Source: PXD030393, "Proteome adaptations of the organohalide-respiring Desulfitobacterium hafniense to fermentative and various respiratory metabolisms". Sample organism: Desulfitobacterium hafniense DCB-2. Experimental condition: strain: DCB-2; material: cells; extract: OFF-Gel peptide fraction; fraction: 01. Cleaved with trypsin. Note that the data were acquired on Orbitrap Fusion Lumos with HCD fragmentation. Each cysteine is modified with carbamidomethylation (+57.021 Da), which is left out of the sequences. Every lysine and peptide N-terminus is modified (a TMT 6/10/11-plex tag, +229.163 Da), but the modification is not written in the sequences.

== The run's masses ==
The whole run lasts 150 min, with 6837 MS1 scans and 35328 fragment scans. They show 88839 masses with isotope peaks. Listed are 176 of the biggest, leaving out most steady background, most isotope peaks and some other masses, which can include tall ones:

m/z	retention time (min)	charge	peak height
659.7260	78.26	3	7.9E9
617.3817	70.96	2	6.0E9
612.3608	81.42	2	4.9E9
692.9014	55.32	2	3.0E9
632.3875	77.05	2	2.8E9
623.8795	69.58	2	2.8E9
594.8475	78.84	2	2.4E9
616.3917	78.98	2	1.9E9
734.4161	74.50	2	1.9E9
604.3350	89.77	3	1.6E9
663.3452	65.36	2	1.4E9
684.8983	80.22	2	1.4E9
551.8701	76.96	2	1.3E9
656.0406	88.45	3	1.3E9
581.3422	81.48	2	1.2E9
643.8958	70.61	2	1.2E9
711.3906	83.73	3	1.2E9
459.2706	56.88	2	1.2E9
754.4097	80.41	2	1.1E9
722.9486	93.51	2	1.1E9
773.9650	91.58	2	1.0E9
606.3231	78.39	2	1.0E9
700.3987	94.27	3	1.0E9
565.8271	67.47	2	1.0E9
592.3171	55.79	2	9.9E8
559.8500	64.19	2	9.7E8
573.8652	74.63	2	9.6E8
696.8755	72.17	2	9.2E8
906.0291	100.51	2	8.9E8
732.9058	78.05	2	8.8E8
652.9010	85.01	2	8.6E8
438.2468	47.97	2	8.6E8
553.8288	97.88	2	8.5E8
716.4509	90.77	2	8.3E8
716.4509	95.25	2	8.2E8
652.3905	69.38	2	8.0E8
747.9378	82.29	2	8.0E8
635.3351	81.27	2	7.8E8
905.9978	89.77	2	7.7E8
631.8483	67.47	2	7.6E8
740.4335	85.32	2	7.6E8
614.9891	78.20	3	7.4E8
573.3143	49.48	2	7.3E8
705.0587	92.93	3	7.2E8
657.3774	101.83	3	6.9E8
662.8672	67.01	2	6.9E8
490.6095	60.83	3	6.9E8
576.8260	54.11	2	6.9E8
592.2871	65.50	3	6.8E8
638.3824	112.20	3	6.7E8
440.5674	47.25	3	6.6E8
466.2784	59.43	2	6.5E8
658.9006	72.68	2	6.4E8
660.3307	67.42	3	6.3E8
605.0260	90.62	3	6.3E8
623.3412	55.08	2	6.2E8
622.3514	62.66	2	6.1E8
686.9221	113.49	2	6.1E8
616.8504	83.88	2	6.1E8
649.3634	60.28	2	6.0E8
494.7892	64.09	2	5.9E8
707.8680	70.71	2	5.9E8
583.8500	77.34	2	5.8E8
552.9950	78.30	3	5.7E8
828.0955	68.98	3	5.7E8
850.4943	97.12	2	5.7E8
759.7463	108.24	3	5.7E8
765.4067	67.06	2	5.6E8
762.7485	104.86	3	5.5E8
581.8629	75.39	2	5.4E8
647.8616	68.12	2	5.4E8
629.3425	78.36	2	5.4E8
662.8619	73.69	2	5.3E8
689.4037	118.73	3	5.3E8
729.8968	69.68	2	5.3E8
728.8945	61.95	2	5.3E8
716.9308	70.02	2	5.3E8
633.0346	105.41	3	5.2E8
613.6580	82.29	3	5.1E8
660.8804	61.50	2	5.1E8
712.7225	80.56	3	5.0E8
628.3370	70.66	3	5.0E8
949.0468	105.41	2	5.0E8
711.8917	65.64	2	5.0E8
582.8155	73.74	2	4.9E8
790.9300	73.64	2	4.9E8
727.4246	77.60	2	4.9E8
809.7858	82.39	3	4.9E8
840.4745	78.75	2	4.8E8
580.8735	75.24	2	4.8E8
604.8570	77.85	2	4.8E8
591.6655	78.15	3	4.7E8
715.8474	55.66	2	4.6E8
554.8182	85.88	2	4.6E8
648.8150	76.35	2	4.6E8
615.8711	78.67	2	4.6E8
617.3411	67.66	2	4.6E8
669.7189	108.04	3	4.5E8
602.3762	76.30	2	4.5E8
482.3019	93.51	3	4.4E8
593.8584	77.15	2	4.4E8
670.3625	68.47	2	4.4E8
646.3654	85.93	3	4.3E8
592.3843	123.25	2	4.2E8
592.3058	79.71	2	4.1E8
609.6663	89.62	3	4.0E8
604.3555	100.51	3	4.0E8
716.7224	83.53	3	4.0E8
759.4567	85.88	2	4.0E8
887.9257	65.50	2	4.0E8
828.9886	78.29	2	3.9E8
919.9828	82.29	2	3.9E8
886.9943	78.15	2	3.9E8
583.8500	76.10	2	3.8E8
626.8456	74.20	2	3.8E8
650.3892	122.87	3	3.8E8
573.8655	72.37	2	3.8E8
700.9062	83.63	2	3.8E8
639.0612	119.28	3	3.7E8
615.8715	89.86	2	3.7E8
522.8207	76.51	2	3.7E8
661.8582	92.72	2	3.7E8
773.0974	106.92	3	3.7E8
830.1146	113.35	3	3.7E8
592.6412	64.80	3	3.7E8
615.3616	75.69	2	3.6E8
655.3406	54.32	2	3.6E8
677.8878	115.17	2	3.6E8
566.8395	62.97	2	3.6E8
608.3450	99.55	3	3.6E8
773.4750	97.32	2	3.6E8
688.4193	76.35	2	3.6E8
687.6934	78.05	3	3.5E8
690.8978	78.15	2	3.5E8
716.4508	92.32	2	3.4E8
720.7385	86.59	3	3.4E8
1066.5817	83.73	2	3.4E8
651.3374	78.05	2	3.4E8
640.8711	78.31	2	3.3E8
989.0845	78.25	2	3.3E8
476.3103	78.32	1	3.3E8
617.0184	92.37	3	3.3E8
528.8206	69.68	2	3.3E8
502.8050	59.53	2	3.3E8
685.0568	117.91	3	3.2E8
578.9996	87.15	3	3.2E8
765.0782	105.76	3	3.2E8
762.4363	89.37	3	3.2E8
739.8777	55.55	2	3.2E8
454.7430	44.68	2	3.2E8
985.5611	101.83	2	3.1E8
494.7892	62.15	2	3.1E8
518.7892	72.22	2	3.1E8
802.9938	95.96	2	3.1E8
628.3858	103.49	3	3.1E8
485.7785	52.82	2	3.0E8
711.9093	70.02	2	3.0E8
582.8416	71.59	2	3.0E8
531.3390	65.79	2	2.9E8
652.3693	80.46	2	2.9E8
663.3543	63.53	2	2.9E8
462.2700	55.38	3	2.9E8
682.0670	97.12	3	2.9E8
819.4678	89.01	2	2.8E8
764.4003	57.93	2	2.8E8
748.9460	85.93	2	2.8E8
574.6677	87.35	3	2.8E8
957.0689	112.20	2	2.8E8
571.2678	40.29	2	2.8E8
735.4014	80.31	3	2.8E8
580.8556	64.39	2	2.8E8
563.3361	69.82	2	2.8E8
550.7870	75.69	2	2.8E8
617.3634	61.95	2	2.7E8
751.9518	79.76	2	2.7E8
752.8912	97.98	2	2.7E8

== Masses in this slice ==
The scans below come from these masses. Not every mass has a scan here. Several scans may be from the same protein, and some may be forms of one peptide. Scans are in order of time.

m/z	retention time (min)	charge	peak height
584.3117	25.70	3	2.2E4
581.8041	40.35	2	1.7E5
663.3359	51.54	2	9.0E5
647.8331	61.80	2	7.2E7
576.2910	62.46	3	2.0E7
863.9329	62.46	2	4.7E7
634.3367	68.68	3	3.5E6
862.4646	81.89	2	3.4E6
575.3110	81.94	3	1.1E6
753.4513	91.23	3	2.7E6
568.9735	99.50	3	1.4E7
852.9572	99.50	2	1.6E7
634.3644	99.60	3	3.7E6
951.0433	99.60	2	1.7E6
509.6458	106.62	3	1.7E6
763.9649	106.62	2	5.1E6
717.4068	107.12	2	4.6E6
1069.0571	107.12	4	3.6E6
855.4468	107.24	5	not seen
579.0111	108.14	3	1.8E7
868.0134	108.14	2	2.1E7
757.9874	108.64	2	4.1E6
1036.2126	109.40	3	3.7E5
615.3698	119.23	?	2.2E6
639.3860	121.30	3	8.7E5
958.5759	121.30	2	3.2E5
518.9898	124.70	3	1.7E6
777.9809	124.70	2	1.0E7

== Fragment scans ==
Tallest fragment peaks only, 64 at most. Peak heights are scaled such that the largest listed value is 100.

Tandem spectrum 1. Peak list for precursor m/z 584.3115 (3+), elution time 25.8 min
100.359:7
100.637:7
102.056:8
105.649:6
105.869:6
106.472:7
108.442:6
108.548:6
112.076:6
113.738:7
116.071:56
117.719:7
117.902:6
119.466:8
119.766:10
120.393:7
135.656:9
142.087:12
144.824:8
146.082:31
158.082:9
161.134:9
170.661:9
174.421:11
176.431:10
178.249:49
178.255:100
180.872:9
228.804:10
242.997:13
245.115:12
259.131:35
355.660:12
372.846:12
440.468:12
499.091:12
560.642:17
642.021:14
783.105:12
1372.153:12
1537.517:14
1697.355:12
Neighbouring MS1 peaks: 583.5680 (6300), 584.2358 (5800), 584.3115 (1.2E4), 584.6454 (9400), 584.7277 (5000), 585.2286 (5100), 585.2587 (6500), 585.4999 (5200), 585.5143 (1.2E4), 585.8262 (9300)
Fragment assignments: -
Sequence: not identified

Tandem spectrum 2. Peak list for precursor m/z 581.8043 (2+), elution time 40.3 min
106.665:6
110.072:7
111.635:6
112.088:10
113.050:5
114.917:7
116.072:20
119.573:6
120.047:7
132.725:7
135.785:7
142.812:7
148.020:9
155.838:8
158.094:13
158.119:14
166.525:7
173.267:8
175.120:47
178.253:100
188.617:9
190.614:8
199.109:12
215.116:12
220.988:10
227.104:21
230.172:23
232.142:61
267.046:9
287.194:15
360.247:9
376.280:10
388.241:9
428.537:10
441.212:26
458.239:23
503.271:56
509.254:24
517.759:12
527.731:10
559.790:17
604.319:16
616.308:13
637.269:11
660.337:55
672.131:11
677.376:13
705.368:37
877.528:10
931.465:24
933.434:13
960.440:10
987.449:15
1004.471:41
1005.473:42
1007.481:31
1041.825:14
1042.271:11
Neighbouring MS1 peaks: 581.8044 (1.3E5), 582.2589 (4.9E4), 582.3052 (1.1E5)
Fragment assignments:
- y1, 175.120
- y2, 232.142
- y4, 458.239
- y6, 660.337
- b1, 287.194
- b2, 388.241
- b3, 503.271
- b4, 604.319
- b5, 705.368
- b7, 931.465
- y1-NH3, 158.094
- y2-NH3, 215.116
- y4-NH3, 441.212
- a2, 360.247
- a5, 677.376
- imm. R-NH3, 112.088
- whole tag, 230.172
Sequence: GTDTTPEGR [99%]

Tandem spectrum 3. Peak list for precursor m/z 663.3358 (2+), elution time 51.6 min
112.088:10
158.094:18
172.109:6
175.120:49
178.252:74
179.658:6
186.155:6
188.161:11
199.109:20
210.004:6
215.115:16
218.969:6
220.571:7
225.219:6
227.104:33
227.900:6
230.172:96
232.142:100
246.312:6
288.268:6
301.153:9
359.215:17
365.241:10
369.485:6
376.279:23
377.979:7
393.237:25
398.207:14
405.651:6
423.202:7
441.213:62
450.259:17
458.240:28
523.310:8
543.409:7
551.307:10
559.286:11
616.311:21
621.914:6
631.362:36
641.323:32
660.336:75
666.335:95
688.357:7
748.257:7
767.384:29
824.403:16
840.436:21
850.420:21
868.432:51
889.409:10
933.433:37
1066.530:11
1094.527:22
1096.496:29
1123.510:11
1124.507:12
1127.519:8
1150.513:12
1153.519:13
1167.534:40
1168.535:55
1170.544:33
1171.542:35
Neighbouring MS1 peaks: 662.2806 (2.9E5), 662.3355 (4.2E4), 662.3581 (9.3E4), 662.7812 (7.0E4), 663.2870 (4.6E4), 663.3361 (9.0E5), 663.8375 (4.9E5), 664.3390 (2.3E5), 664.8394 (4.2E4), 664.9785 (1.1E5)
Relative to scan 2, the neutral mass is about 163.06 Da heavier. Shared peaks include that scan's y1, y2, y4 and y6. Shifted by that mass: that scan's b1 to 450.259 (b2 here), b2 to 551.307 (b3 here), b3 to 666.335 (b4 here), b4 to 767.384 (b5 here), b5 to 868.432 (b6 here).
Fragment assignments:
- y1, 175.120
- y2, 232.142
- y4, 458.240
- y5, 559.286
- y6, 660.336
- y9, 933.433
- b1, 393.237
- b2, 450.259
- b3, 551.307
- b4, 666.335
- b5, 767.384
- b6, 868.432
- b8, 1094.527
- y1-NH3, 158.094
- y2-NH3, 215.115
- y4-NH3, 441.213
- b6-H2O, 850.420
- a1, 365.241
- a3, 523.310
- a6, 840.436
- a8, 1066.530
- internal TP, 199.109
- internal PE, 227.104
- imm. R-NH3, 112.088
- whole tag, 230.172
Sequence: YGTDTTPEGR [99%]

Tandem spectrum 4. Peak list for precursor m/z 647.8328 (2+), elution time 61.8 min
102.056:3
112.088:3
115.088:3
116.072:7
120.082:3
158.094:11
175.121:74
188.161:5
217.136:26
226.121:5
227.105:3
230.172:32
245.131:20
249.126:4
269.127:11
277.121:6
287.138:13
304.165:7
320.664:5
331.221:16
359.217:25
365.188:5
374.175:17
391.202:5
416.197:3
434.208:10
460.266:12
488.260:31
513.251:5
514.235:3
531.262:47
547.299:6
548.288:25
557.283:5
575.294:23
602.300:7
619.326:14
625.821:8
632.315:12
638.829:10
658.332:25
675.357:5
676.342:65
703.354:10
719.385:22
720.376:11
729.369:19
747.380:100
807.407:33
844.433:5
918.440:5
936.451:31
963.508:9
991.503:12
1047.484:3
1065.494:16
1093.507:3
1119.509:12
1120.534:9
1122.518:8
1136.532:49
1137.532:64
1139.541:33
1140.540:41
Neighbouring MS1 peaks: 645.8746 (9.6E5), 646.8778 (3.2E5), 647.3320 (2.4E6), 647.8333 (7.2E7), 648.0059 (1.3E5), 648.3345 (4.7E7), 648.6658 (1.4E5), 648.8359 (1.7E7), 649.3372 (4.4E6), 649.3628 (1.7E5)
Fragment assignments:
- y1, 175.121
- y2, 304.165
- y4, 548.288
- y5, 619.326
- y6, 720.376
- y7, 807.407
- y8, 936.451
- b1, 359.217
- b2, 488.260
- b3, 575.294
- b4, 676.342
- b5, 747.380
- b6, 844.433
- b7, 991.503
- y1-NH3, 158.094
- y2-NH3, 287.138
- y3-NH3, 434.208
- y4-NH3, 531.262
- y5-NH3, 602.300
- y6-NH3, 703.354
- y8-H2O, 918.440
- b3-H2O, 557.283
- b4-H2O, 658.332
- b5-H2O, 729.369
- a1, 331.221
- a2, 460.266
- a3, 547.299
- a5, 719.385
- a7, 963.508
- precursor-H2O++, 638.829
- internal PF-CO, 217.136
- internal PF, 245.131
- internal FE-CO, 249.126
- internal FE, 277.121
- internal PFE, 374.175
- imm. E, 102.056
- imm. R-NH3, 112.088
- imm. F, 120.082
- whole tag, 230.172
Sequence: EESTAPFER [99%]

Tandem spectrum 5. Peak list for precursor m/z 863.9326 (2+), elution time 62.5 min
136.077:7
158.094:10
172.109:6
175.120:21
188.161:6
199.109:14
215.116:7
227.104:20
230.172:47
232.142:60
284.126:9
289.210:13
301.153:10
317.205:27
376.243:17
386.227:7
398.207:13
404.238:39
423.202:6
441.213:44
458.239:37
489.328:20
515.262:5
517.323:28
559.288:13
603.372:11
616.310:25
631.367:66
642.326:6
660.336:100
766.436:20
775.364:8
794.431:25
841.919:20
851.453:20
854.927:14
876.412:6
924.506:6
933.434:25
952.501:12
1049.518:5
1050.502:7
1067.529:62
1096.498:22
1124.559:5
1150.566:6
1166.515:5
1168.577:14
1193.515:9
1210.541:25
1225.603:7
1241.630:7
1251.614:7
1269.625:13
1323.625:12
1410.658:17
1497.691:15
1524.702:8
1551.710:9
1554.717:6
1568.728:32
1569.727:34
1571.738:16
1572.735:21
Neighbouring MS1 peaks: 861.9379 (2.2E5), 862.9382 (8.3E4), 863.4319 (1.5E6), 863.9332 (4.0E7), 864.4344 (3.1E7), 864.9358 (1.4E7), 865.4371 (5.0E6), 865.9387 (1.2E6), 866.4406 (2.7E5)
Against scan 3, the neutral mass is about 401.19 Da heavier. The peaks in common include that scan's y1, y2, y4, y5, y6 and y9. Shifted by that mass: scan 3's b1 to 794.431 (b5 here), b2 to 851.453 (b6 here), b3 to 952.501 (b7 here), b4 to 1067.529 (b8 here), b5 to 1168.577 (b9 here).
Fragment assignments:
- y1, 175.120
- y2, 232.142
- y4, 458.239
- y5, 559.288
- y6, 660.336
- y7, 775.364
- y8, 876.412
- y9, 933.434
- y10, 1096.498
- y11, 1210.541
- y12, 1323.625
- y13, 1410.658
- b1, 317.205
- b2, 404.238
- b3, 517.323
- b4, 631.367
- b5, 794.431
- b6, 851.453
- b7, 952.501
- b8, 1067.529
- b9, 1168.577
- b10, 1269.625
- y1-NH3, 158.094
- y2-NH3, 215.116
- y4-NH3, 441.213
- y6-H2O, 642.326
- y11-NH3, 1193.515
- b2-H2O, 386.227
- b8-H2O, 1049.518
- b8-NH3, 1050.502
- b9-H2O, 1150.566
- b10-H2O, 1251.614
- a1, 289.210
- a2, 376.243
- a3, 489.328
- a4, 603.372
- a5, 766.436
- a7, 924.506
- a10, 1241.630
- precursor-H2O++, 854.927
- internal TP, 199.109
- internal PE, 227.104
- internal PEG, 284.126
- imm. Y, 136.077
- whole tag, 230.172
Sequence: SSLNYGTDTTPEGR [99%]

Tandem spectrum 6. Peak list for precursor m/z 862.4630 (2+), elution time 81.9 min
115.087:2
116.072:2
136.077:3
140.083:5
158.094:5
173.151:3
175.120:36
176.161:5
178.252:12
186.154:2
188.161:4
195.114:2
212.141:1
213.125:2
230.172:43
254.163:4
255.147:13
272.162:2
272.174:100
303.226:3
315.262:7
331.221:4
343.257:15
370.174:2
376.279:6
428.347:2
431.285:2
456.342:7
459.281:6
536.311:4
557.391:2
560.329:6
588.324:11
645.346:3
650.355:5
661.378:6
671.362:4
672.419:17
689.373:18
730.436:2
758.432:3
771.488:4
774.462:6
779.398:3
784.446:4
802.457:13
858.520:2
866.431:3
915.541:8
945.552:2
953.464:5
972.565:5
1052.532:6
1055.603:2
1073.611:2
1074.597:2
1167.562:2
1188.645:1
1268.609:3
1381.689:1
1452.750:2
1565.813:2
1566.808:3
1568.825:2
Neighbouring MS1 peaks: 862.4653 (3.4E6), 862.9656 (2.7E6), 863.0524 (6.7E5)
Fragment assignments:
- y1, 175.120
- y2, 272.174
- b1, 331.221
- b2, 459.281
- b3, 588.324
- b4, 689.373
- b5, 802.457
- b6, 915.541
- b7, 972.565
- b8, 1073.611
- b11, 1452.750
- y1-NH3, 158.094
- y2-H2O, 254.163
- y2-NH3, 255.147
- y3-NH3, 370.174
- b4-H2O, 671.362
- b5-H2O, 784.446
- b8-H2O, 1055.603
- a1, 303.226
- a2, 431.285
- a3, 560.329
- a4, 661.378
- a5, 774.462
- internal LGT, 272.162
- imm. Y, 136.077
- whole tag, 230.172
Sequence: TQETLLGTYTDPR [99%]
Likely co-fragmented peptide: LLTDVSSENCK (2+), giving y1 376.279, b2 456.342, y2 536.311, b3 557.391, y3 650.355, b4 672.419, b5 771.488, y4 779.398, b6 858.520, y5 866.431, b7 945.552, y6 953.464, y7 1052.532, b8 1074.597, y8 1167.562, b9 1188.645, y9 1268.609, y10 1381.689

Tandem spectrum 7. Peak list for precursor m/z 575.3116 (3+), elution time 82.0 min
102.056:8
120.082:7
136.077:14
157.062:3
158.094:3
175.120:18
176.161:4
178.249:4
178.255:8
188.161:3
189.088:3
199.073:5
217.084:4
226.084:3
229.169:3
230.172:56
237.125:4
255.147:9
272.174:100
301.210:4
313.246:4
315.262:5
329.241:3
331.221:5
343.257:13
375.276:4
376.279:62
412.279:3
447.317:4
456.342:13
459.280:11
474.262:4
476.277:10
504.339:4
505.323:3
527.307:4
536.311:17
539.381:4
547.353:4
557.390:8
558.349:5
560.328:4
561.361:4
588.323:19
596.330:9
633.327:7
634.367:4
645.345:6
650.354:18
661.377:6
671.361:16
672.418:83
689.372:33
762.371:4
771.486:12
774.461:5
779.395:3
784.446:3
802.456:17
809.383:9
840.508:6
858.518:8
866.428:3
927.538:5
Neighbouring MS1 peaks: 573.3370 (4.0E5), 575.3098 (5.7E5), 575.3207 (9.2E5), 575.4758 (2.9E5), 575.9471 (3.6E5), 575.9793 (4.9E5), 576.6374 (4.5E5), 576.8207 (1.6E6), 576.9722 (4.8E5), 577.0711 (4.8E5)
The same neutral mass as scan 6, at another charge and at about the same time. Recurring here: scan 6's b1, b2, b3, b4, b5, y1 and y2.
Fragment assignments:
- y1, 175.120
- y2, 272.174
- y7, 809.383
- y11++, 633.327
- b1, 331.221
- b2, 459.280
- b3, 588.323
- b4, 689.372
- b5, 802.456
- y1-NH3, 158.094
- y2-NH3, 255.147
- b4-H2O, 671.361
- b5-H2O, 784.446
- a3, 560.328
- a4, 661.377
- a5, 774.461
- imm. E, 102.056
- imm. Y, 136.077
- whole tag, 230.172
Sequence: TQETLLGTYTDPR [99%]
Likely co-fragmented peptide: LLTDVSSENCK (3+), giving y1 376.279, b2 456.342, y2 536.311, b3 557.390, y3 650.354, b4 672.418, b5 771.486, y4 779.395, b6 858.518, y5 866.428

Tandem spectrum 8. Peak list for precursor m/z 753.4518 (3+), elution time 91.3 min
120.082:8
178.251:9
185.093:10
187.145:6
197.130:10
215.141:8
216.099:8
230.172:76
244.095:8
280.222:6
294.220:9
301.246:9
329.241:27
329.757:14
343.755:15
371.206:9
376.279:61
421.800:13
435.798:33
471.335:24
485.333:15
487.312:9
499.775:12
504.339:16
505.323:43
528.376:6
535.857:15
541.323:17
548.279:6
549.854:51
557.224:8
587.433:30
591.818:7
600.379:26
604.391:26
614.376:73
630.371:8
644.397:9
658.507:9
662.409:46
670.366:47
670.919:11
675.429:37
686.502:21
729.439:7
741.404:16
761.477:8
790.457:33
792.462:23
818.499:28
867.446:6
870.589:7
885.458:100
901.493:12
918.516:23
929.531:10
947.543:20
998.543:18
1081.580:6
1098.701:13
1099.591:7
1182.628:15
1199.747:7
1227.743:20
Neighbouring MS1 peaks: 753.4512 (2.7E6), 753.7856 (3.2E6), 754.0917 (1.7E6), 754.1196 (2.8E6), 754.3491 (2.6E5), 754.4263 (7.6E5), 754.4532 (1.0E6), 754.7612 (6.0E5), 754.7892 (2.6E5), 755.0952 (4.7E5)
Fragment assignments:
- y1, 376.279
- y2, 505.323
- y3, 604.391
- y4, 675.429
- y5, 790.457
- y6, 918.516
- b1, 587.433
- b1++, 294.220
- b2, 686.502
- b2++, 343.755
- b4, 870.589
- b4++, 435.798
- b5++, 485.333
- b6, 1098.701
- b6++, 549.854
- b7, 1227.743
- b7++, 614.376
- b8++, 670.919
- b10++, 792.462
- y2-H2O, 487.312
- y6-NH3, 901.493
- b8-NH3++, 662.409
- a2, 658.507
- a7, 1199.747
- internal PS, 185.093
- internal VP, 197.130
- internal QD-CO, 216.099
- internal QD, 244.095
- whole tag, 230.172
Sequence: KVPSVEEIQDAVEK [99%]

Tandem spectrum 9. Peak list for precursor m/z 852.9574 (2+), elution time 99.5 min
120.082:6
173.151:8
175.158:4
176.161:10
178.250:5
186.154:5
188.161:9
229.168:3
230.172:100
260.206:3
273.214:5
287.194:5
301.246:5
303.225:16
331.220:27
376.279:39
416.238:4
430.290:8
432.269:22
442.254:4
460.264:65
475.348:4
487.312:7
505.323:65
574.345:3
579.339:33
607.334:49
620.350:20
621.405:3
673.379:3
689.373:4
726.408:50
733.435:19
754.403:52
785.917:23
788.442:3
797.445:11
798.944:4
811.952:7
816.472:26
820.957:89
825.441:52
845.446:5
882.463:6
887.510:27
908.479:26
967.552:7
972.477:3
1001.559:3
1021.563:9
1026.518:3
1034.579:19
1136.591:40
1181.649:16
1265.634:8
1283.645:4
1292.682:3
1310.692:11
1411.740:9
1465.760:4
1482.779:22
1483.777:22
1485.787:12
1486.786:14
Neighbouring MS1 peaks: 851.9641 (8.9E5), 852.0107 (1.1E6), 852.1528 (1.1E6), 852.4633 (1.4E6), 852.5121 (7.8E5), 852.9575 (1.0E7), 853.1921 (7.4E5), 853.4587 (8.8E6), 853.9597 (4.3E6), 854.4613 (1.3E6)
Fragment assignments:
- y1, 376.279
- y2, 505.323
- y3, 620.350
- y4, 733.435
- b1, 331.220
- b2, 460.264
- b3, 607.334
- b4, 754.403
- b5, 825.441
- b6, 972.477
- y2-H2O, 487.312
- y5-CH4SO, 816.472
- y6-CH4SO, 887.510
- y7-CH4SO, 1034.579
- y8-CH4SO, 1181.649
- y9-CH4SO, 1310.692
- b2-H2O, 442.254
- b6-CH4SO, 908.479
- b7-CH4SO, 1021.563
- b8-CH4SO, 1136.591
- b9-CH4SO, 1265.634
- a1, 303.225
- a2, 432.269
- a3, 579.339
- a4, 726.408
- a5, 797.445
- precursor-CH4SO++, 820.957
- imm. F, 120.082
- whole tag, 230.172
Sequence: TEFFAM(ox)LDEK [99%]

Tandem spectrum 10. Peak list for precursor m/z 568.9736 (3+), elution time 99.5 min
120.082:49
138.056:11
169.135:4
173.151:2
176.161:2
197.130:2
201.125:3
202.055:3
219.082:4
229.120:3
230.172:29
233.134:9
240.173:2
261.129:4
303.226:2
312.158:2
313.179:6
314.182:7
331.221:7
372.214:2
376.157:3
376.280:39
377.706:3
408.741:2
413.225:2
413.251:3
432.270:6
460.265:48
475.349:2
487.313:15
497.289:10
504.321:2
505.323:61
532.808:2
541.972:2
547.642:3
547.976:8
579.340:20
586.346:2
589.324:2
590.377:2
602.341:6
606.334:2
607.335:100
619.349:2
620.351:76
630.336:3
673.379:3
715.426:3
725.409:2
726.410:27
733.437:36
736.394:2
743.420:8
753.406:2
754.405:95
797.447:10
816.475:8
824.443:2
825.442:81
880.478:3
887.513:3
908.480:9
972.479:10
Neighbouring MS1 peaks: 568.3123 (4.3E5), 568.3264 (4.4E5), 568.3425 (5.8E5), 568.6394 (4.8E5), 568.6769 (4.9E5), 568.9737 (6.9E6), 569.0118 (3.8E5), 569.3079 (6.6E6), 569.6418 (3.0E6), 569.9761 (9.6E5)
Same neutral mass as scan 9, in a different charge state and at about the same time. Shared peaks include that scan's b3, b4, b5, b6, y1, y2, y3 and y4.
Fragment assignments:
- y1, 376.280
- y2, 505.323
- y3, 620.351
- y4, 733.437
- y5, 880.478
- b1, 331.221
- b2, 460.265
- b3, 607.335
- b4, 754.405
- b5, 825.442
- b6, 972.479
- y2-H2O, 487.313
- y3-H2O, 602.341
- y4-H2O, 715.426
- y5-CH4SO, 816.475
- y6-CH4SO, 887.513
- b3-H2O, 589.324
- b4-H2O, 736.394
- b6-CH4SO, 908.480
- a1, 303.226
- a2, 432.270
- a3, 579.340
- a4, 726.410
- a5, 797.447
- precursor-CH4SO+++, 547.642
- internal LD-CO, 201.125
- internal AM(ox), 219.082
- internal LD, 229.120
- internal M(ox)L-CO, 233.134
- internal M(ox)L, 261.129
- internal M(ox)LD, 376.157
- imm. F, 120.082
- whole tag, 230.172
Sequence: TEFFAM(ox)LDEK [99%]

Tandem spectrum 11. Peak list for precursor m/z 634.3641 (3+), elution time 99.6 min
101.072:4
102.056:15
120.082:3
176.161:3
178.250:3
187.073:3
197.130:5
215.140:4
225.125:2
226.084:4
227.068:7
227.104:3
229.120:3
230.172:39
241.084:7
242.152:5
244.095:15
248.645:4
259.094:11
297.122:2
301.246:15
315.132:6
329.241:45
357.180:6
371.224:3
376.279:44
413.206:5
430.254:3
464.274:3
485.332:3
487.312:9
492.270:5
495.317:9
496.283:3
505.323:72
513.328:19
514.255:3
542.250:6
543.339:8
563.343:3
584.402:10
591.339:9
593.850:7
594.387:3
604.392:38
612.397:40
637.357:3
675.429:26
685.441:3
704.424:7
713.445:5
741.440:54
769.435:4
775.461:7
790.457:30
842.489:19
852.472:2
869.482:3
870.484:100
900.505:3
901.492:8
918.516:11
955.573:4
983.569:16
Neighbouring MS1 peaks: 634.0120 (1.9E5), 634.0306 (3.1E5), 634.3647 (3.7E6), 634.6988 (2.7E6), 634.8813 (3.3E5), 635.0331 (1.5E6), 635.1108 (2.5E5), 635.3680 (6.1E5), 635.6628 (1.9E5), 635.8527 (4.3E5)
Relative to scan 8, this peptide measures about 357.26 Da lighter. The peaks in common include that scan's y1, y2, y3, y4, y5 and y6. Shifted by that mass: scan 8's b2 to 329.241 (b1 here), b4 to 513.328 (b3 here), b6 to 741.440 (b5 here), b7 to 870.484 (b6 here).
Fragment assignments:
- y1, 376.279
- y2, 505.323
- y3, 604.392
- y4, 675.429
- y5, 790.457
- y6, 918.516
- b1, 329.241
- b3, 513.328
- b4, 612.397
- b5, 741.440
- b6, 870.484
- b7, 983.569
- y2-H2O, 487.312
- y6-H2O, 900.505
- y6-NH3, 901.492
- b3-H2O, 495.317
- b4-H2O, 594.387
- b6-H2O, 852.472
- a1, 301.246
- a3, 485.332
- a4, 584.402
- a5, 713.445
- a6, 842.489
- a7, 955.573
- internal DA, 187.073
- internal VE, 229.120
- internal EE-H2O, 241.084
- internal IQ, 242.152
- internal QD, 244.095
- internal EE, 259.094
- internal QDA, 315.132
- internal IQD, 357.180
- internal PSVE, 413.206
- internal PSVEE, 542.250
- imm. Q, 101.072
- imm. E, 102.056
- whole tag, 230.172
Sequence: VPSVEEIQDAVEK [99%]

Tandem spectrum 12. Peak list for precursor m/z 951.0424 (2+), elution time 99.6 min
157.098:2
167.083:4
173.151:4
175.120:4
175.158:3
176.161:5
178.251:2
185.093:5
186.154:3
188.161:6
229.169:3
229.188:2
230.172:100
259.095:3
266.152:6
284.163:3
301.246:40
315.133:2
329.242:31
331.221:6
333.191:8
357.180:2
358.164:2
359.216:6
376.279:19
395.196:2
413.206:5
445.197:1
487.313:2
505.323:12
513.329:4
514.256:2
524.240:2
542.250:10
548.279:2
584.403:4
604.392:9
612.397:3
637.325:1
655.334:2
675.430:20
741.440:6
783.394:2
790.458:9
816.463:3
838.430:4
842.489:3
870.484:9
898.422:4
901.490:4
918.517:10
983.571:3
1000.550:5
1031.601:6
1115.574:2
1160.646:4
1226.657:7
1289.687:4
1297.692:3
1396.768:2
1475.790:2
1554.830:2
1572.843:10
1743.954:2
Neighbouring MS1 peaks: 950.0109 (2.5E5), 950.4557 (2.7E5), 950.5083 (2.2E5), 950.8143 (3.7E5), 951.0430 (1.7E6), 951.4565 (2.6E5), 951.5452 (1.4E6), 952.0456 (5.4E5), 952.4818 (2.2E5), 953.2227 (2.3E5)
Same neutral mass as scan 11, in a different charge state and at about the same time. The peaks in common include scan 11's b6, b7, y1, y2, y3, y4, y5 and y6.
Fragment assignments:
- y1, 376.279
- y2, 505.323
- y3, 604.392
- y4, 675.430
- y5, 790.458
- y6, 918.517
- y7, 1031.601
- y8, 1160.646
- y9, 1289.687
- y11, 1475.790
- y12, 1572.843
- b1, 329.242
- b3, 513.329
- b4, 612.397
- b5, 741.440
- b6, 870.484
- b7, 983.571
- b9, 1226.657
- b10, 1297.692
- b11, 1396.768
- y2-H2O, 487.313
- y6-NH3, 901.490
- y12-H2O, 1554.830
- a1, 301.246
- a4, 584.403
- a6, 842.489
- internal PS-CO, 157.098
- internal PS-H2O, 167.083
- internal PS, 185.093
- internal EE, 259.095
- internal PSV-H2O, 266.152
- internal PSV, 284.163
- internal QDA, 315.133
- internal IQD, 357.180
- internal VEE, 358.164
- internal PSVE, 413.206
- internal SVEE, 445.197
- internal PSVEE, 542.250
- internal PSVEEI, 655.334
- whole tag, 230.172
Sequence: VPSVEEIQDAVEK [99%]

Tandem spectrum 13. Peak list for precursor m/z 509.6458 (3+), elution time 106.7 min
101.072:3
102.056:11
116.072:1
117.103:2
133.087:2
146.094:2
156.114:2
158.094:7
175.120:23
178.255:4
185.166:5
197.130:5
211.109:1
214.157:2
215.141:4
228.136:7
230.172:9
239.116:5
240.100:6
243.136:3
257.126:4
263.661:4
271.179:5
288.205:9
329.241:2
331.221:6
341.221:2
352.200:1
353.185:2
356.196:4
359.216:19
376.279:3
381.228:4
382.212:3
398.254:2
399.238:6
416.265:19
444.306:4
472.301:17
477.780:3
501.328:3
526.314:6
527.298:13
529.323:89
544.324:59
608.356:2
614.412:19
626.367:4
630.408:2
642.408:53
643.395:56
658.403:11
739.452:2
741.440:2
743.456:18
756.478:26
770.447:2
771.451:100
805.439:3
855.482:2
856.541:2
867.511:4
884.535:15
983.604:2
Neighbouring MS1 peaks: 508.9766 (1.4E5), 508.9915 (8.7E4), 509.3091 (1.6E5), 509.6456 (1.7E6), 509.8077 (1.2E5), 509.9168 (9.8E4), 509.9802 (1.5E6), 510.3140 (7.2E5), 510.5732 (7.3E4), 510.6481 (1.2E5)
Fragment assignments:
- y1, 175.120
- y2, 288.205
- y3, 416.265
- y4, 544.324
- y5, 643.395
- y6, 756.478
- b1, 359.216
- b2, 472.301
- b3, 529.323
- b4, 642.408
- b5, 771.451
- b6, 884.535
- b7, 983.604
- y1-NH3, 158.094
- y2-NH3, 271.179
- y3-H2O, 398.254
- y3-NH3, 399.238
- y4-H2O, 526.314
- y4-NH3, 527.298
- y5-NH3, 626.367
- y6-NH3, 739.452
- y7-H2O, 867.511
- a1, 331.221
- a2, 444.306
- a3, 501.328
- a4, 614.412
- a5, 743.456
- a6, 856.541
- internal LE-CO, 215.141
- internal VQ, 228.136
- internal LE, 243.136
- internal QQ, 257.126
- internal IVQ, 341.221
- internal VQQ, 356.196
- imm. Q, 101.072
- imm. E, 102.056
- whole tag, 230.172
Sequence: ELGLEIVQQLR [99%]

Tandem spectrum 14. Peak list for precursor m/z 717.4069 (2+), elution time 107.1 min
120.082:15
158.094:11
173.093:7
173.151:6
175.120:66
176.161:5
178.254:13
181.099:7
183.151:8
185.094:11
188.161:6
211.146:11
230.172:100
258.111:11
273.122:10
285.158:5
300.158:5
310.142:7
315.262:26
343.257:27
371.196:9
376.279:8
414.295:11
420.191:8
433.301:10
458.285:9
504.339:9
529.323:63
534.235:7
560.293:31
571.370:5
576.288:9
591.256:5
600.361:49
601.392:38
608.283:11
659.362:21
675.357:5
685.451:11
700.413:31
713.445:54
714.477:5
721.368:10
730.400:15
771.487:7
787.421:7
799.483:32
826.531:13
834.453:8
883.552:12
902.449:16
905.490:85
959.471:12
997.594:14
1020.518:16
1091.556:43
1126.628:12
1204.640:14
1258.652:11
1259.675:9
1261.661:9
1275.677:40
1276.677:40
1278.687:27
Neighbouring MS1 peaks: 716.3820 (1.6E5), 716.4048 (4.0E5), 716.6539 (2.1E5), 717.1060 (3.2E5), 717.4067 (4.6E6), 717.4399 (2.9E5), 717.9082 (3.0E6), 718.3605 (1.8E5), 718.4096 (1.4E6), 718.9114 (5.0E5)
Fragment assignments:
- y1, 175.120
- y5, 608.283
- y6, 721.368
- y7, 834.453
- y8, 905.490
- y9, 1020.518
- y10, 1091.556
- b1, 343.257
- b2, 414.295
- b3, 529.323
- b4, 600.361
- b5, 713.445
- b6, 826.531
- b7, 883.552
- b8, 997.594
- y1-NH3, 158.094
- y2-NH3, 273.122
- y3-NH3, 420.191
- y4-NH3, 534.235
- y5-NH3, 591.256
- a1, 315.262
- a5, 685.451
- internal ADA, 258.111
- internal LGN, 285.158
- internal DAL, 300.158
- internal ADAL, 371.196
- imm. F, 120.082
- whole tag, 230.172
Sequence: IADALLGNFDR [99%]

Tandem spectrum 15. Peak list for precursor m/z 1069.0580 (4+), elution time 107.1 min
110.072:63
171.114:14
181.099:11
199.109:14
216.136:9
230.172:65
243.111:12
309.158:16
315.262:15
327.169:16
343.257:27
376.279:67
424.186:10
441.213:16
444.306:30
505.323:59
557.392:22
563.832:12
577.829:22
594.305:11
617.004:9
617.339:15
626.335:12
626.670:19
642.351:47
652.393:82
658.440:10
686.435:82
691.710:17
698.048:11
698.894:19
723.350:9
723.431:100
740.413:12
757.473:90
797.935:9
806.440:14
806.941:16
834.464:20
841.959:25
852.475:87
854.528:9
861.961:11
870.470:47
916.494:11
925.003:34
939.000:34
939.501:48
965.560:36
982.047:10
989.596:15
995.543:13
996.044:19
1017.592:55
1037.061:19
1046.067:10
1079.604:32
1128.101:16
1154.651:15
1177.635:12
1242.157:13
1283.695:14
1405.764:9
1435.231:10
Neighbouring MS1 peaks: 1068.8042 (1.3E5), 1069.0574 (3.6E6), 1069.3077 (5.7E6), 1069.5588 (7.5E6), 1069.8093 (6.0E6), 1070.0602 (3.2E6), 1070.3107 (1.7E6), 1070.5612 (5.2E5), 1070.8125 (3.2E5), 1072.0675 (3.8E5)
Fragment assignments:
- y1, 376.279
- y2, 505.323
- y3, 652.393
- y4, 723.431
- y5, 852.475
- y6, 965.560
- y7, 1079.604
- y10, 1405.764
- b1, 343.257
- b2, 444.306
- b3, 557.392
- b4, 686.435
- b5, 757.473
- b6, 854.528
- b7, 1017.592
- b8, 1154.651
- b8++, 577.829
- b9, 1283.695
- b9++, 642.351
- b10++, 698.894
- b12++, 806.440
- b13++, 841.959
- b14++, 870.470
- b15++, 939.000
- b15+++, 626.335
- b16++, 995.543
- b17++, 1046.067
- y5-H2O, 834.464
- b11-H2O++, 740.413
- b12-NH3++, 797.935
- b14-NH3++, 861.961
- b17-H2O++, 1037.061
- a1, 315.262
- a4, 658.440
- a7, 989.596
- internal PT-CO, 171.114
- internal PT-H2O, 181.099
- internal PT, 199.109
- internal QN, 243.111
- internal PTQ-H2O, 309.158
- internal PTQ, 327.169
- internal PTQN, 441.213
- imm. H, 110.072
- whole tag, 230.172
- b15+++ M+1, 626.670
- b12++ M+1, 806.941
- b15++ M+1, 939.501
- b16++ M+1, 996.044
Sequence: ITIEAPYHELTNAGHITYVEVDGDPTQNLEAFEK [99%]

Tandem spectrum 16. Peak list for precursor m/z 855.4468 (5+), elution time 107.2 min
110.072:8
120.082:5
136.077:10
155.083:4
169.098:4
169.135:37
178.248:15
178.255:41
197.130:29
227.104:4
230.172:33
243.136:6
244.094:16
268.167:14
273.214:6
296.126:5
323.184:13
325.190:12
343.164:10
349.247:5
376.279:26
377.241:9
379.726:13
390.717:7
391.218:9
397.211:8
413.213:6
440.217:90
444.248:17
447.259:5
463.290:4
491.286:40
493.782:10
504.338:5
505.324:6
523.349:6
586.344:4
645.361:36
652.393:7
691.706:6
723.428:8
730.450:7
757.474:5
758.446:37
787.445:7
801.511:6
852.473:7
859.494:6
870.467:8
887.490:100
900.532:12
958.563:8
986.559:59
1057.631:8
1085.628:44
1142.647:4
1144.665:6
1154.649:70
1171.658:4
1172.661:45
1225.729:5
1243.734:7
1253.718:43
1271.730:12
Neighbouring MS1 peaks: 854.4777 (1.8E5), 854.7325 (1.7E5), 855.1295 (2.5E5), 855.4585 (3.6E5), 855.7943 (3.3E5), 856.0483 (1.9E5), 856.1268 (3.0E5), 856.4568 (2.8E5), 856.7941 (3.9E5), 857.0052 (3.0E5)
The same neutral mass as scan 15, at another charge and at about the same time. Shared peaks include scan 15's b5, b8, b14++, y1, y2, y3, y4 and y5.
Fragment assignments:
- y1, 376.279
- y2, 505.324
- y3, 652.393
- y4, 723.428
- y5, 852.473
- b5, 757.474
- b8, 1154.649
- b14++, 870.467
- imm. H, 110.072
- imm. F, 120.082
- imm. Y, 136.077
- whole tag, 230.172
Sequence: ITIEAPYHELTNAGHITYVEVDGDPTQNLEAFEK [60%]

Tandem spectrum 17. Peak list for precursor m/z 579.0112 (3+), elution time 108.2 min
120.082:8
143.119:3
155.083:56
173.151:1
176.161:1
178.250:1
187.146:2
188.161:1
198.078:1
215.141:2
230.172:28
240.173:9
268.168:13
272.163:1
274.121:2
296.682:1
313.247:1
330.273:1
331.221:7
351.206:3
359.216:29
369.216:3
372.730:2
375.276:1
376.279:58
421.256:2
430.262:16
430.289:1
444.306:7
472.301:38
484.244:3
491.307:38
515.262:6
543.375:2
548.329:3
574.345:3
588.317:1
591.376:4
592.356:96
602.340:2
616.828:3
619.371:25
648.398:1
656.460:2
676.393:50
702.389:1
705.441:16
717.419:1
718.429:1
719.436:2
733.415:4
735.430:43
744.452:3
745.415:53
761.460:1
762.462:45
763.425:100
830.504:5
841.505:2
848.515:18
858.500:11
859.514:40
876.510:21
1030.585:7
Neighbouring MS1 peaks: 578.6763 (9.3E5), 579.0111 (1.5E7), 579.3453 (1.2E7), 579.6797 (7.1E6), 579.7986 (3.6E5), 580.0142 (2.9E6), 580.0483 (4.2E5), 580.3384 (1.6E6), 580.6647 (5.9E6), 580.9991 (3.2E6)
Fragment assignments:
- y1, 376.279
- y2, 491.307
- y3, 592.356
- y3++, 296.682
- y4, 705.441
- y5, 762.462
- y6, 859.514
- y6++, 430.262
- b1, 359.216
- b2, 472.301
- b3, 619.371
- b4, 676.393
- b5, 763.425
- b6, 876.510
- b8, 1030.585
- y3-H2O, 574.345
- y5-H2O, 744.452
- y5-H2O++, 372.730
- y6-H2O, 841.505
- y6-H2O++, 421.256
- b5-H2O, 745.415
- b6-H2O, 858.500
- a1, 331.221
- a2, 444.306
- a3, 591.376
- a4, 648.398
- a5, 735.430
- a6, 848.515
- internal PG, 155.083
- internal IT-CO, 187.146
- internal IT, 215.141
- internal IPG, 268.168
- internal GIT, 272.163
- internal PGIT, 369.216
- internal PGITD, 484.244
- imm. F, 120.082
- whole tag, 230.172
Sequence: ELFGSIPGITDK [99%]

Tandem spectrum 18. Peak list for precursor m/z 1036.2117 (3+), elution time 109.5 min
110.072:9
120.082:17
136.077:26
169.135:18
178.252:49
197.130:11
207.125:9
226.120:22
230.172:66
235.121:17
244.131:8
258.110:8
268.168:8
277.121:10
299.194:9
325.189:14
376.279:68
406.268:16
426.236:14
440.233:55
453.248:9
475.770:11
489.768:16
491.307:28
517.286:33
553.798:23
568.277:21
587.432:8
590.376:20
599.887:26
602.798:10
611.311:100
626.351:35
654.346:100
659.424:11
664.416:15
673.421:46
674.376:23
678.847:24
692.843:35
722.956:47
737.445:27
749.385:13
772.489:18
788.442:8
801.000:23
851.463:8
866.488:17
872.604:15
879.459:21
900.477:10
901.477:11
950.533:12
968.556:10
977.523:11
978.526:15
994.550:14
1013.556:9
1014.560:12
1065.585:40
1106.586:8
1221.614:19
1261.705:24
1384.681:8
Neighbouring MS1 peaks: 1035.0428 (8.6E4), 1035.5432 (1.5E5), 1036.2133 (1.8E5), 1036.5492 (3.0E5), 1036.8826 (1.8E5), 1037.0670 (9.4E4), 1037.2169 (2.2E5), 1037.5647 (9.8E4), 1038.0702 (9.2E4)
Fragment assignments:
- y1, 376.279
- y2, 491.307
- y3, 590.376
- y4, 737.445
- y5, 866.488
- y6, 994.550
- y7, 1065.585
- y9, 1261.705
- b3, 517.286
- b4, 654.346
- b6, 879.459
- b6++, 440.233
- b7, 978.526
- b7++, 489.768
- b8, 1106.586
- b8++, 553.798
- b9, 1221.614
- b9++, 611.311
- b10, 1384.681
- b10++, 692.843
- b11++, 749.385
- y6-NH3, 977.523
- b9-NH3++, 602.798
- a4, 626.351
- a6, 851.463
- a7, 950.533
- internal PV-CO, 169.135
- internal PV, 197.130
- internal HP-CO, 207.125
- internal PQ, 226.120
- internal HP, 235.121
- internal QE, 258.110
- internal PVA, 268.168
- internal EF, 277.121
- internal PQV, 325.189
- internal PQVQ, 453.248
- internal PQVQD, 568.277
- imm. H, 110.072
- imm. F, 120.082
- imm. Y, 136.077
- whole tag, 230.172
Sequence: TGEHPQVQDYIFSNPVAQEFVDK [99%]

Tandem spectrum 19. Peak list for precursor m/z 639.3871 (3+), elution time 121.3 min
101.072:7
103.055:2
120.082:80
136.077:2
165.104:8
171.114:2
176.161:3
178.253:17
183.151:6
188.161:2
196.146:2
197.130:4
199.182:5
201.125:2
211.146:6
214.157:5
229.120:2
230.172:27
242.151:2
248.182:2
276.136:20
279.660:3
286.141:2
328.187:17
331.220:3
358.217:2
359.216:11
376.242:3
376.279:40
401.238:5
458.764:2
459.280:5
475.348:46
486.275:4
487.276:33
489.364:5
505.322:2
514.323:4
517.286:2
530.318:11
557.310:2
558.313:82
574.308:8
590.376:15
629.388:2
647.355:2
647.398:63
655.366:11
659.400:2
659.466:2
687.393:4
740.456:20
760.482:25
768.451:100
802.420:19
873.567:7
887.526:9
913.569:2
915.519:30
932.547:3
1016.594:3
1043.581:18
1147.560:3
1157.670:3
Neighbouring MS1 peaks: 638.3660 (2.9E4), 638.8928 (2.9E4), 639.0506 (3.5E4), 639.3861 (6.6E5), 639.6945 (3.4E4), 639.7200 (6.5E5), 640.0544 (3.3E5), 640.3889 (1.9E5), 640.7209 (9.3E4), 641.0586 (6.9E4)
Fragment assignments:
- y1, 376.279
- y2, 475.348
- y3, 590.376
- y4, 647.398
- y5, 760.482
- y6, 873.567
- b1, 359.216
- b2, 487.276
- b3, 558.313
- b4, 655.366
- b5, 768.451
- b6, 915.519
- b7, 1043.581
- y4-H2O, 629.388
- a1, 331.220
- a2, 459.280
- a3, 530.318
- a5, 740.456
- a6, 887.526
- internal LG, 171.114
- internal PL-CO, 183.151
- internal PL, 211.146
- internal QL-CO, 214.157
- internal QL, 242.151
- internal FQ, 276.136
- internal LGD, 286.141
- internal PLF, 358.217
- internal PLFQ, 486.275
- imm. Q, 101.072
- imm. F, 120.082
- whole tag, 230.172
Sequence: EQAPLFQLLGDVK [99%]

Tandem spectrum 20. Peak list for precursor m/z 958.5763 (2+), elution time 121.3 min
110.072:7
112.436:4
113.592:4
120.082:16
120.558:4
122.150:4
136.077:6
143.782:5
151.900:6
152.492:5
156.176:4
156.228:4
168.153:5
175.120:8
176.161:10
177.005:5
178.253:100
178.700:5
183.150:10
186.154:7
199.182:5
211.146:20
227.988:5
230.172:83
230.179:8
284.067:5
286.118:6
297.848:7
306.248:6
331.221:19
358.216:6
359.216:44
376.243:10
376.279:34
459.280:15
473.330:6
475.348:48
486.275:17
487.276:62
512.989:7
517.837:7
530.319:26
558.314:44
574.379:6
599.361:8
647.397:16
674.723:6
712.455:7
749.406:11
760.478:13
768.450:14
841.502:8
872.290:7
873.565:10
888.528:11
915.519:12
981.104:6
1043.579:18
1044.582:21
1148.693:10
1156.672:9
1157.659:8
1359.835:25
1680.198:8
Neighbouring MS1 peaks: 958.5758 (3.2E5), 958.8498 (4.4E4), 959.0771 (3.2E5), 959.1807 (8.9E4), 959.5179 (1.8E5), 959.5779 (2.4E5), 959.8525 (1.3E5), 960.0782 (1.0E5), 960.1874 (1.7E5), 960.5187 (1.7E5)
Same neutral mass as scan 19, in a different charge state and at about the same time. The peaks in common include that scan's b5, b6, b7, y1, y2, y4, y5 and y6.
Fragment assignments:
- y1, 376.279
- y2, 475.348
- y4, 647.397
- y5, 760.478
- y6, 873.565
- y8, 1148.693
- b1, 359.216
- b2, 487.276
- b3, 558.314
- b5, 768.450
- b6, 915.519
- b7, 1043.579
- b8, 1156.672
- a1, 331.221
- a2, 459.280
- a3, 530.319
- internal PL-CO, 183.150
- internal PL, 211.146
- internal PLF, 358.216
- internal PLFQ, 486.275
- internal PLFQL, 599.361
- imm. F, 120.082
- whole tag, 230.172
- b7 M+1, 1044.582
Sequence: EQAPLFQLLGDVK [99%]

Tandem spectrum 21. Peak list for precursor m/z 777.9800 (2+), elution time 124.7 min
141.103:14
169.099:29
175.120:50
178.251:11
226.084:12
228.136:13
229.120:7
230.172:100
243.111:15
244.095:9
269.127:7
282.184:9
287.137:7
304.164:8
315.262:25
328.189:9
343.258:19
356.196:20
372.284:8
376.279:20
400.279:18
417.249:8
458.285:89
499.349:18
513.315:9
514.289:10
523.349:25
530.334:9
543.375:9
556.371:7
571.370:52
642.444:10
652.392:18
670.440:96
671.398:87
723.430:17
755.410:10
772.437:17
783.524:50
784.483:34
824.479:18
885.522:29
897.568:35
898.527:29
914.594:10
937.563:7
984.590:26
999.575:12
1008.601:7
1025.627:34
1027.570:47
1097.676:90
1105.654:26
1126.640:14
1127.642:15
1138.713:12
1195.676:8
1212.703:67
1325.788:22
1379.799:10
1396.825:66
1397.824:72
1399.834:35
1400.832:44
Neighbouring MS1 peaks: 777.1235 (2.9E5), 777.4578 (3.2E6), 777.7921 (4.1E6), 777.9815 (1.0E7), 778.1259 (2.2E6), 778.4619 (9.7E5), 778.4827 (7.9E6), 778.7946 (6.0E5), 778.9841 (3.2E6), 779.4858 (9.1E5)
Fragment assignments:
- y1, 175.120
- y2, 304.164
- y3, 417.249
- y4, 530.334
- y6, 772.437
- y7, 885.522
- y8, 984.590
- y9, 1097.676
- y10, 1212.703
- b1, 343.258
- b2, 458.285
- b3, 571.370
- b4, 670.440
- b5, 783.524
- b6, 897.568
- b7, 1025.627
- b8, 1138.713
- y2-NH3, 287.137
- y6-NH3, 755.410
- y10-NH3, 1195.676
- b7-NH3, 1008.601
- a1, 315.262
- a3, 543.375
- a4, 642.444
- internal IN, 228.136
- internal DL, 229.120
- internal NQ, 243.111
- internal DLV, 328.189
- internal INQ, 356.196
- whole tag, 230.172
Sequence: IDLVINQLLER [99%]

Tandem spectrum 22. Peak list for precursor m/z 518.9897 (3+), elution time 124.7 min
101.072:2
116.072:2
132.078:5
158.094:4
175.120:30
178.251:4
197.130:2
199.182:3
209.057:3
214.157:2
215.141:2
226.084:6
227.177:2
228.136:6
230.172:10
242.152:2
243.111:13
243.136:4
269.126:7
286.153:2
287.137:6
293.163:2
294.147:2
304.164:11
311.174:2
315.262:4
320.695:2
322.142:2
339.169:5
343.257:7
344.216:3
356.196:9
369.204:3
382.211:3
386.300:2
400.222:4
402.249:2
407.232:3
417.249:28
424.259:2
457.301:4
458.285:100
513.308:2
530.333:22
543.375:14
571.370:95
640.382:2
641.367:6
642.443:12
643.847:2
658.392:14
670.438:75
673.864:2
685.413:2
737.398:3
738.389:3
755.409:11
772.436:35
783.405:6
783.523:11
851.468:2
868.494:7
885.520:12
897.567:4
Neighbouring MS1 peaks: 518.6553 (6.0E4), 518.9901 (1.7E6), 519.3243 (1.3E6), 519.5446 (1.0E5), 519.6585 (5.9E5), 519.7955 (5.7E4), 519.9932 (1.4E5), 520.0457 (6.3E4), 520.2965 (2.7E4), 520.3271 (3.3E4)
Same neutral mass as scan 21, in a different charge state and at about the same time. The peaks in common include scan 21's b5, b6, y1, y2, y3, y4, y6 and y7.
Fragment assignments:
- y1, 175.120
- y2, 304.164
- y3, 417.249
- y4, 530.333
- y5, 658.392
- y6, 772.436
- y7, 885.520
- b1, 343.257
- b2, 458.285
- b3, 571.370
- b4, 670.438
- b5, 783.523
- b6, 897.567
- y1-NH3, 158.094
- y2-H2O, 286.153
- y2-NH3, 287.137
- y3-NH3, 400.222
- y5-H2O, 640.382
- y5-NH3, 641.367
- y5-H2O++, 320.695
- y6-NH3, 755.409
- y7-NH3, 868.494
- a1, 315.262
- a3, 543.375
- a4, 642.443
- precursor-NH3+++, 513.308
- internal LL-CO, 199.182
- internal QL-CO, 214.157
- internal LE-CO, 215.141
- internal LL, 227.177
- internal IN, 228.136
- internal QL, 242.152
- internal NQ, 243.111
- internal LE, 243.136
- internal INQ, 356.196
- imm. Q, 101.072
- whole tag, 230.172
Sequence: IDLVINQLLER [99%]

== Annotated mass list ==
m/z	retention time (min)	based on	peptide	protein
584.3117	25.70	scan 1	no label	-
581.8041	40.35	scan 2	GTDTTPEGR	Anaerobic ribonucleoside-triphosphate reductase (B8G1P5)
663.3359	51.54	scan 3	YGTDTTPEGR	Anaerobic ribonucleoside-triphosphate reductase (B8G1P5)
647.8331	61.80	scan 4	EESTAPFER	Anaerobic ribonucleoside-triphosphate reductase (B8G1P5)
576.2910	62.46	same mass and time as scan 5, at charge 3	SSLNYGTDTTPEGR	Anaerobic ribonucleoside-triphosphate reductase (B8G1P5)
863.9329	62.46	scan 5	SSLNYGTDTTPEGR	Anaerobic ribonucleoside-triphosphate reductase (B8G1P5)
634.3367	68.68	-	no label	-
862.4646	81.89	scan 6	TQETLLGTYTDPR	HipA-like C-terminal domain-containing protein (B8G0K5)
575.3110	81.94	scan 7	TQETLLGTYTDPR	HipA-like C-terminal domain-containing protein (B8G0K5)
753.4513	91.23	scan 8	KVPSVEEIQDAVEK	Anaerobic ribonucleoside-triphosphate reductase (B8G1P5)
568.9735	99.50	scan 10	TEFFAM(ox)LDEK	Anaerobic ribonucleoside-triphosphate reductase (B8G1P5)
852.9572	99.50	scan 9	TEFFAM(ox)LDEK	Anaerobic ribonucleoside-triphosphate reductase (B8G1P5)
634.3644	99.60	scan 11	VPSVEEIQDAVEK	Anaerobic ribonucleoside-triphosphate reductase (B8G1P5)
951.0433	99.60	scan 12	VPSVEEIQDAVEK	Anaerobic ribonucleoside-triphosphate reductase (B8G1P5)
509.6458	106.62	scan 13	ELGLEIVQQLR	Anaerobic ribonucleoside-triphosphate reductase (B8G1P5)
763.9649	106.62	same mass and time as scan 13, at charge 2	ELGLEIVQQLR	Anaerobic ribonucleoside-triphosphate reductase (B8G1P5)
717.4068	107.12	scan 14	IADALLGNFDR	HipA-like C-terminal domain-containing protein (B8G0K5)
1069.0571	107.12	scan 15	ITIEAPYHELTNAGHITYVEVDGDPTQNLEAFEK	Anaerobic ribonucleoside-triphosphate reductase (B8G1P5)
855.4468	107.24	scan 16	ITIEAPYHELTNAGHITYVEVDGDPTQNLEAFEK (uncertain)	Anaerobic ribonucleoside-triphosphate reductase (B8G1P5), if the peptide is right
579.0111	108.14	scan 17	ELFGSIPGITDK	Anaerobic ribonucleoside-triphosphate reductase (B8G1P5)
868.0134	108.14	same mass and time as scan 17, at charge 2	ELFGSIPGITDK	Anaerobic ribonucleoside-triphosphate reductase (B8G1P5)
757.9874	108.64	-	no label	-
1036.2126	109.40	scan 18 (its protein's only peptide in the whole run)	TGEHPQVQDYIFSNPVAQEFVDK	Dhaf_4722 (rests on one peptide)
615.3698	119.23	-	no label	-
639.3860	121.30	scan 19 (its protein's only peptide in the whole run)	EQAPLFQLLGDVK	Uncharacterized protein (B8FRQ6) (rests on one peptide)
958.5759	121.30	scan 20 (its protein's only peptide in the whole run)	EQAPLFQLLGDVK	Uncharacterized protein (B8FRQ6) (rests on one peptide)
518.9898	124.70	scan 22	IDLVINQLLER	Anaerobic ribonucleoside-triphosphate reductase (B8G1P5)
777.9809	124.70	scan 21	IDLVINQLLER	Anaerobic ribonucleoside-triphosphate reductase (B8G1P5)

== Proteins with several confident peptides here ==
- Scans 2, 3, 4, 5, 8, 9, 10, 11, 12, 13, 15, 17, 21 and 22: 11 peptides of Anaerobic ribonucleoside-triphosphate reductase (Dhaf_0351, B8G1P5). These scans cover residues 57-70, 359-372, 499-519, 588-598, 632-643, 664-697 and 738-746 of its 789 residues. Scan 16 may belong here too.
- Scans 6, 7 and 14: 2 peptides of HipA-like C-terminal domain-containing protein (Dhaf_4948, B8G0K5). These scans cover residues 69-81 and 149-159 of its 314 residues.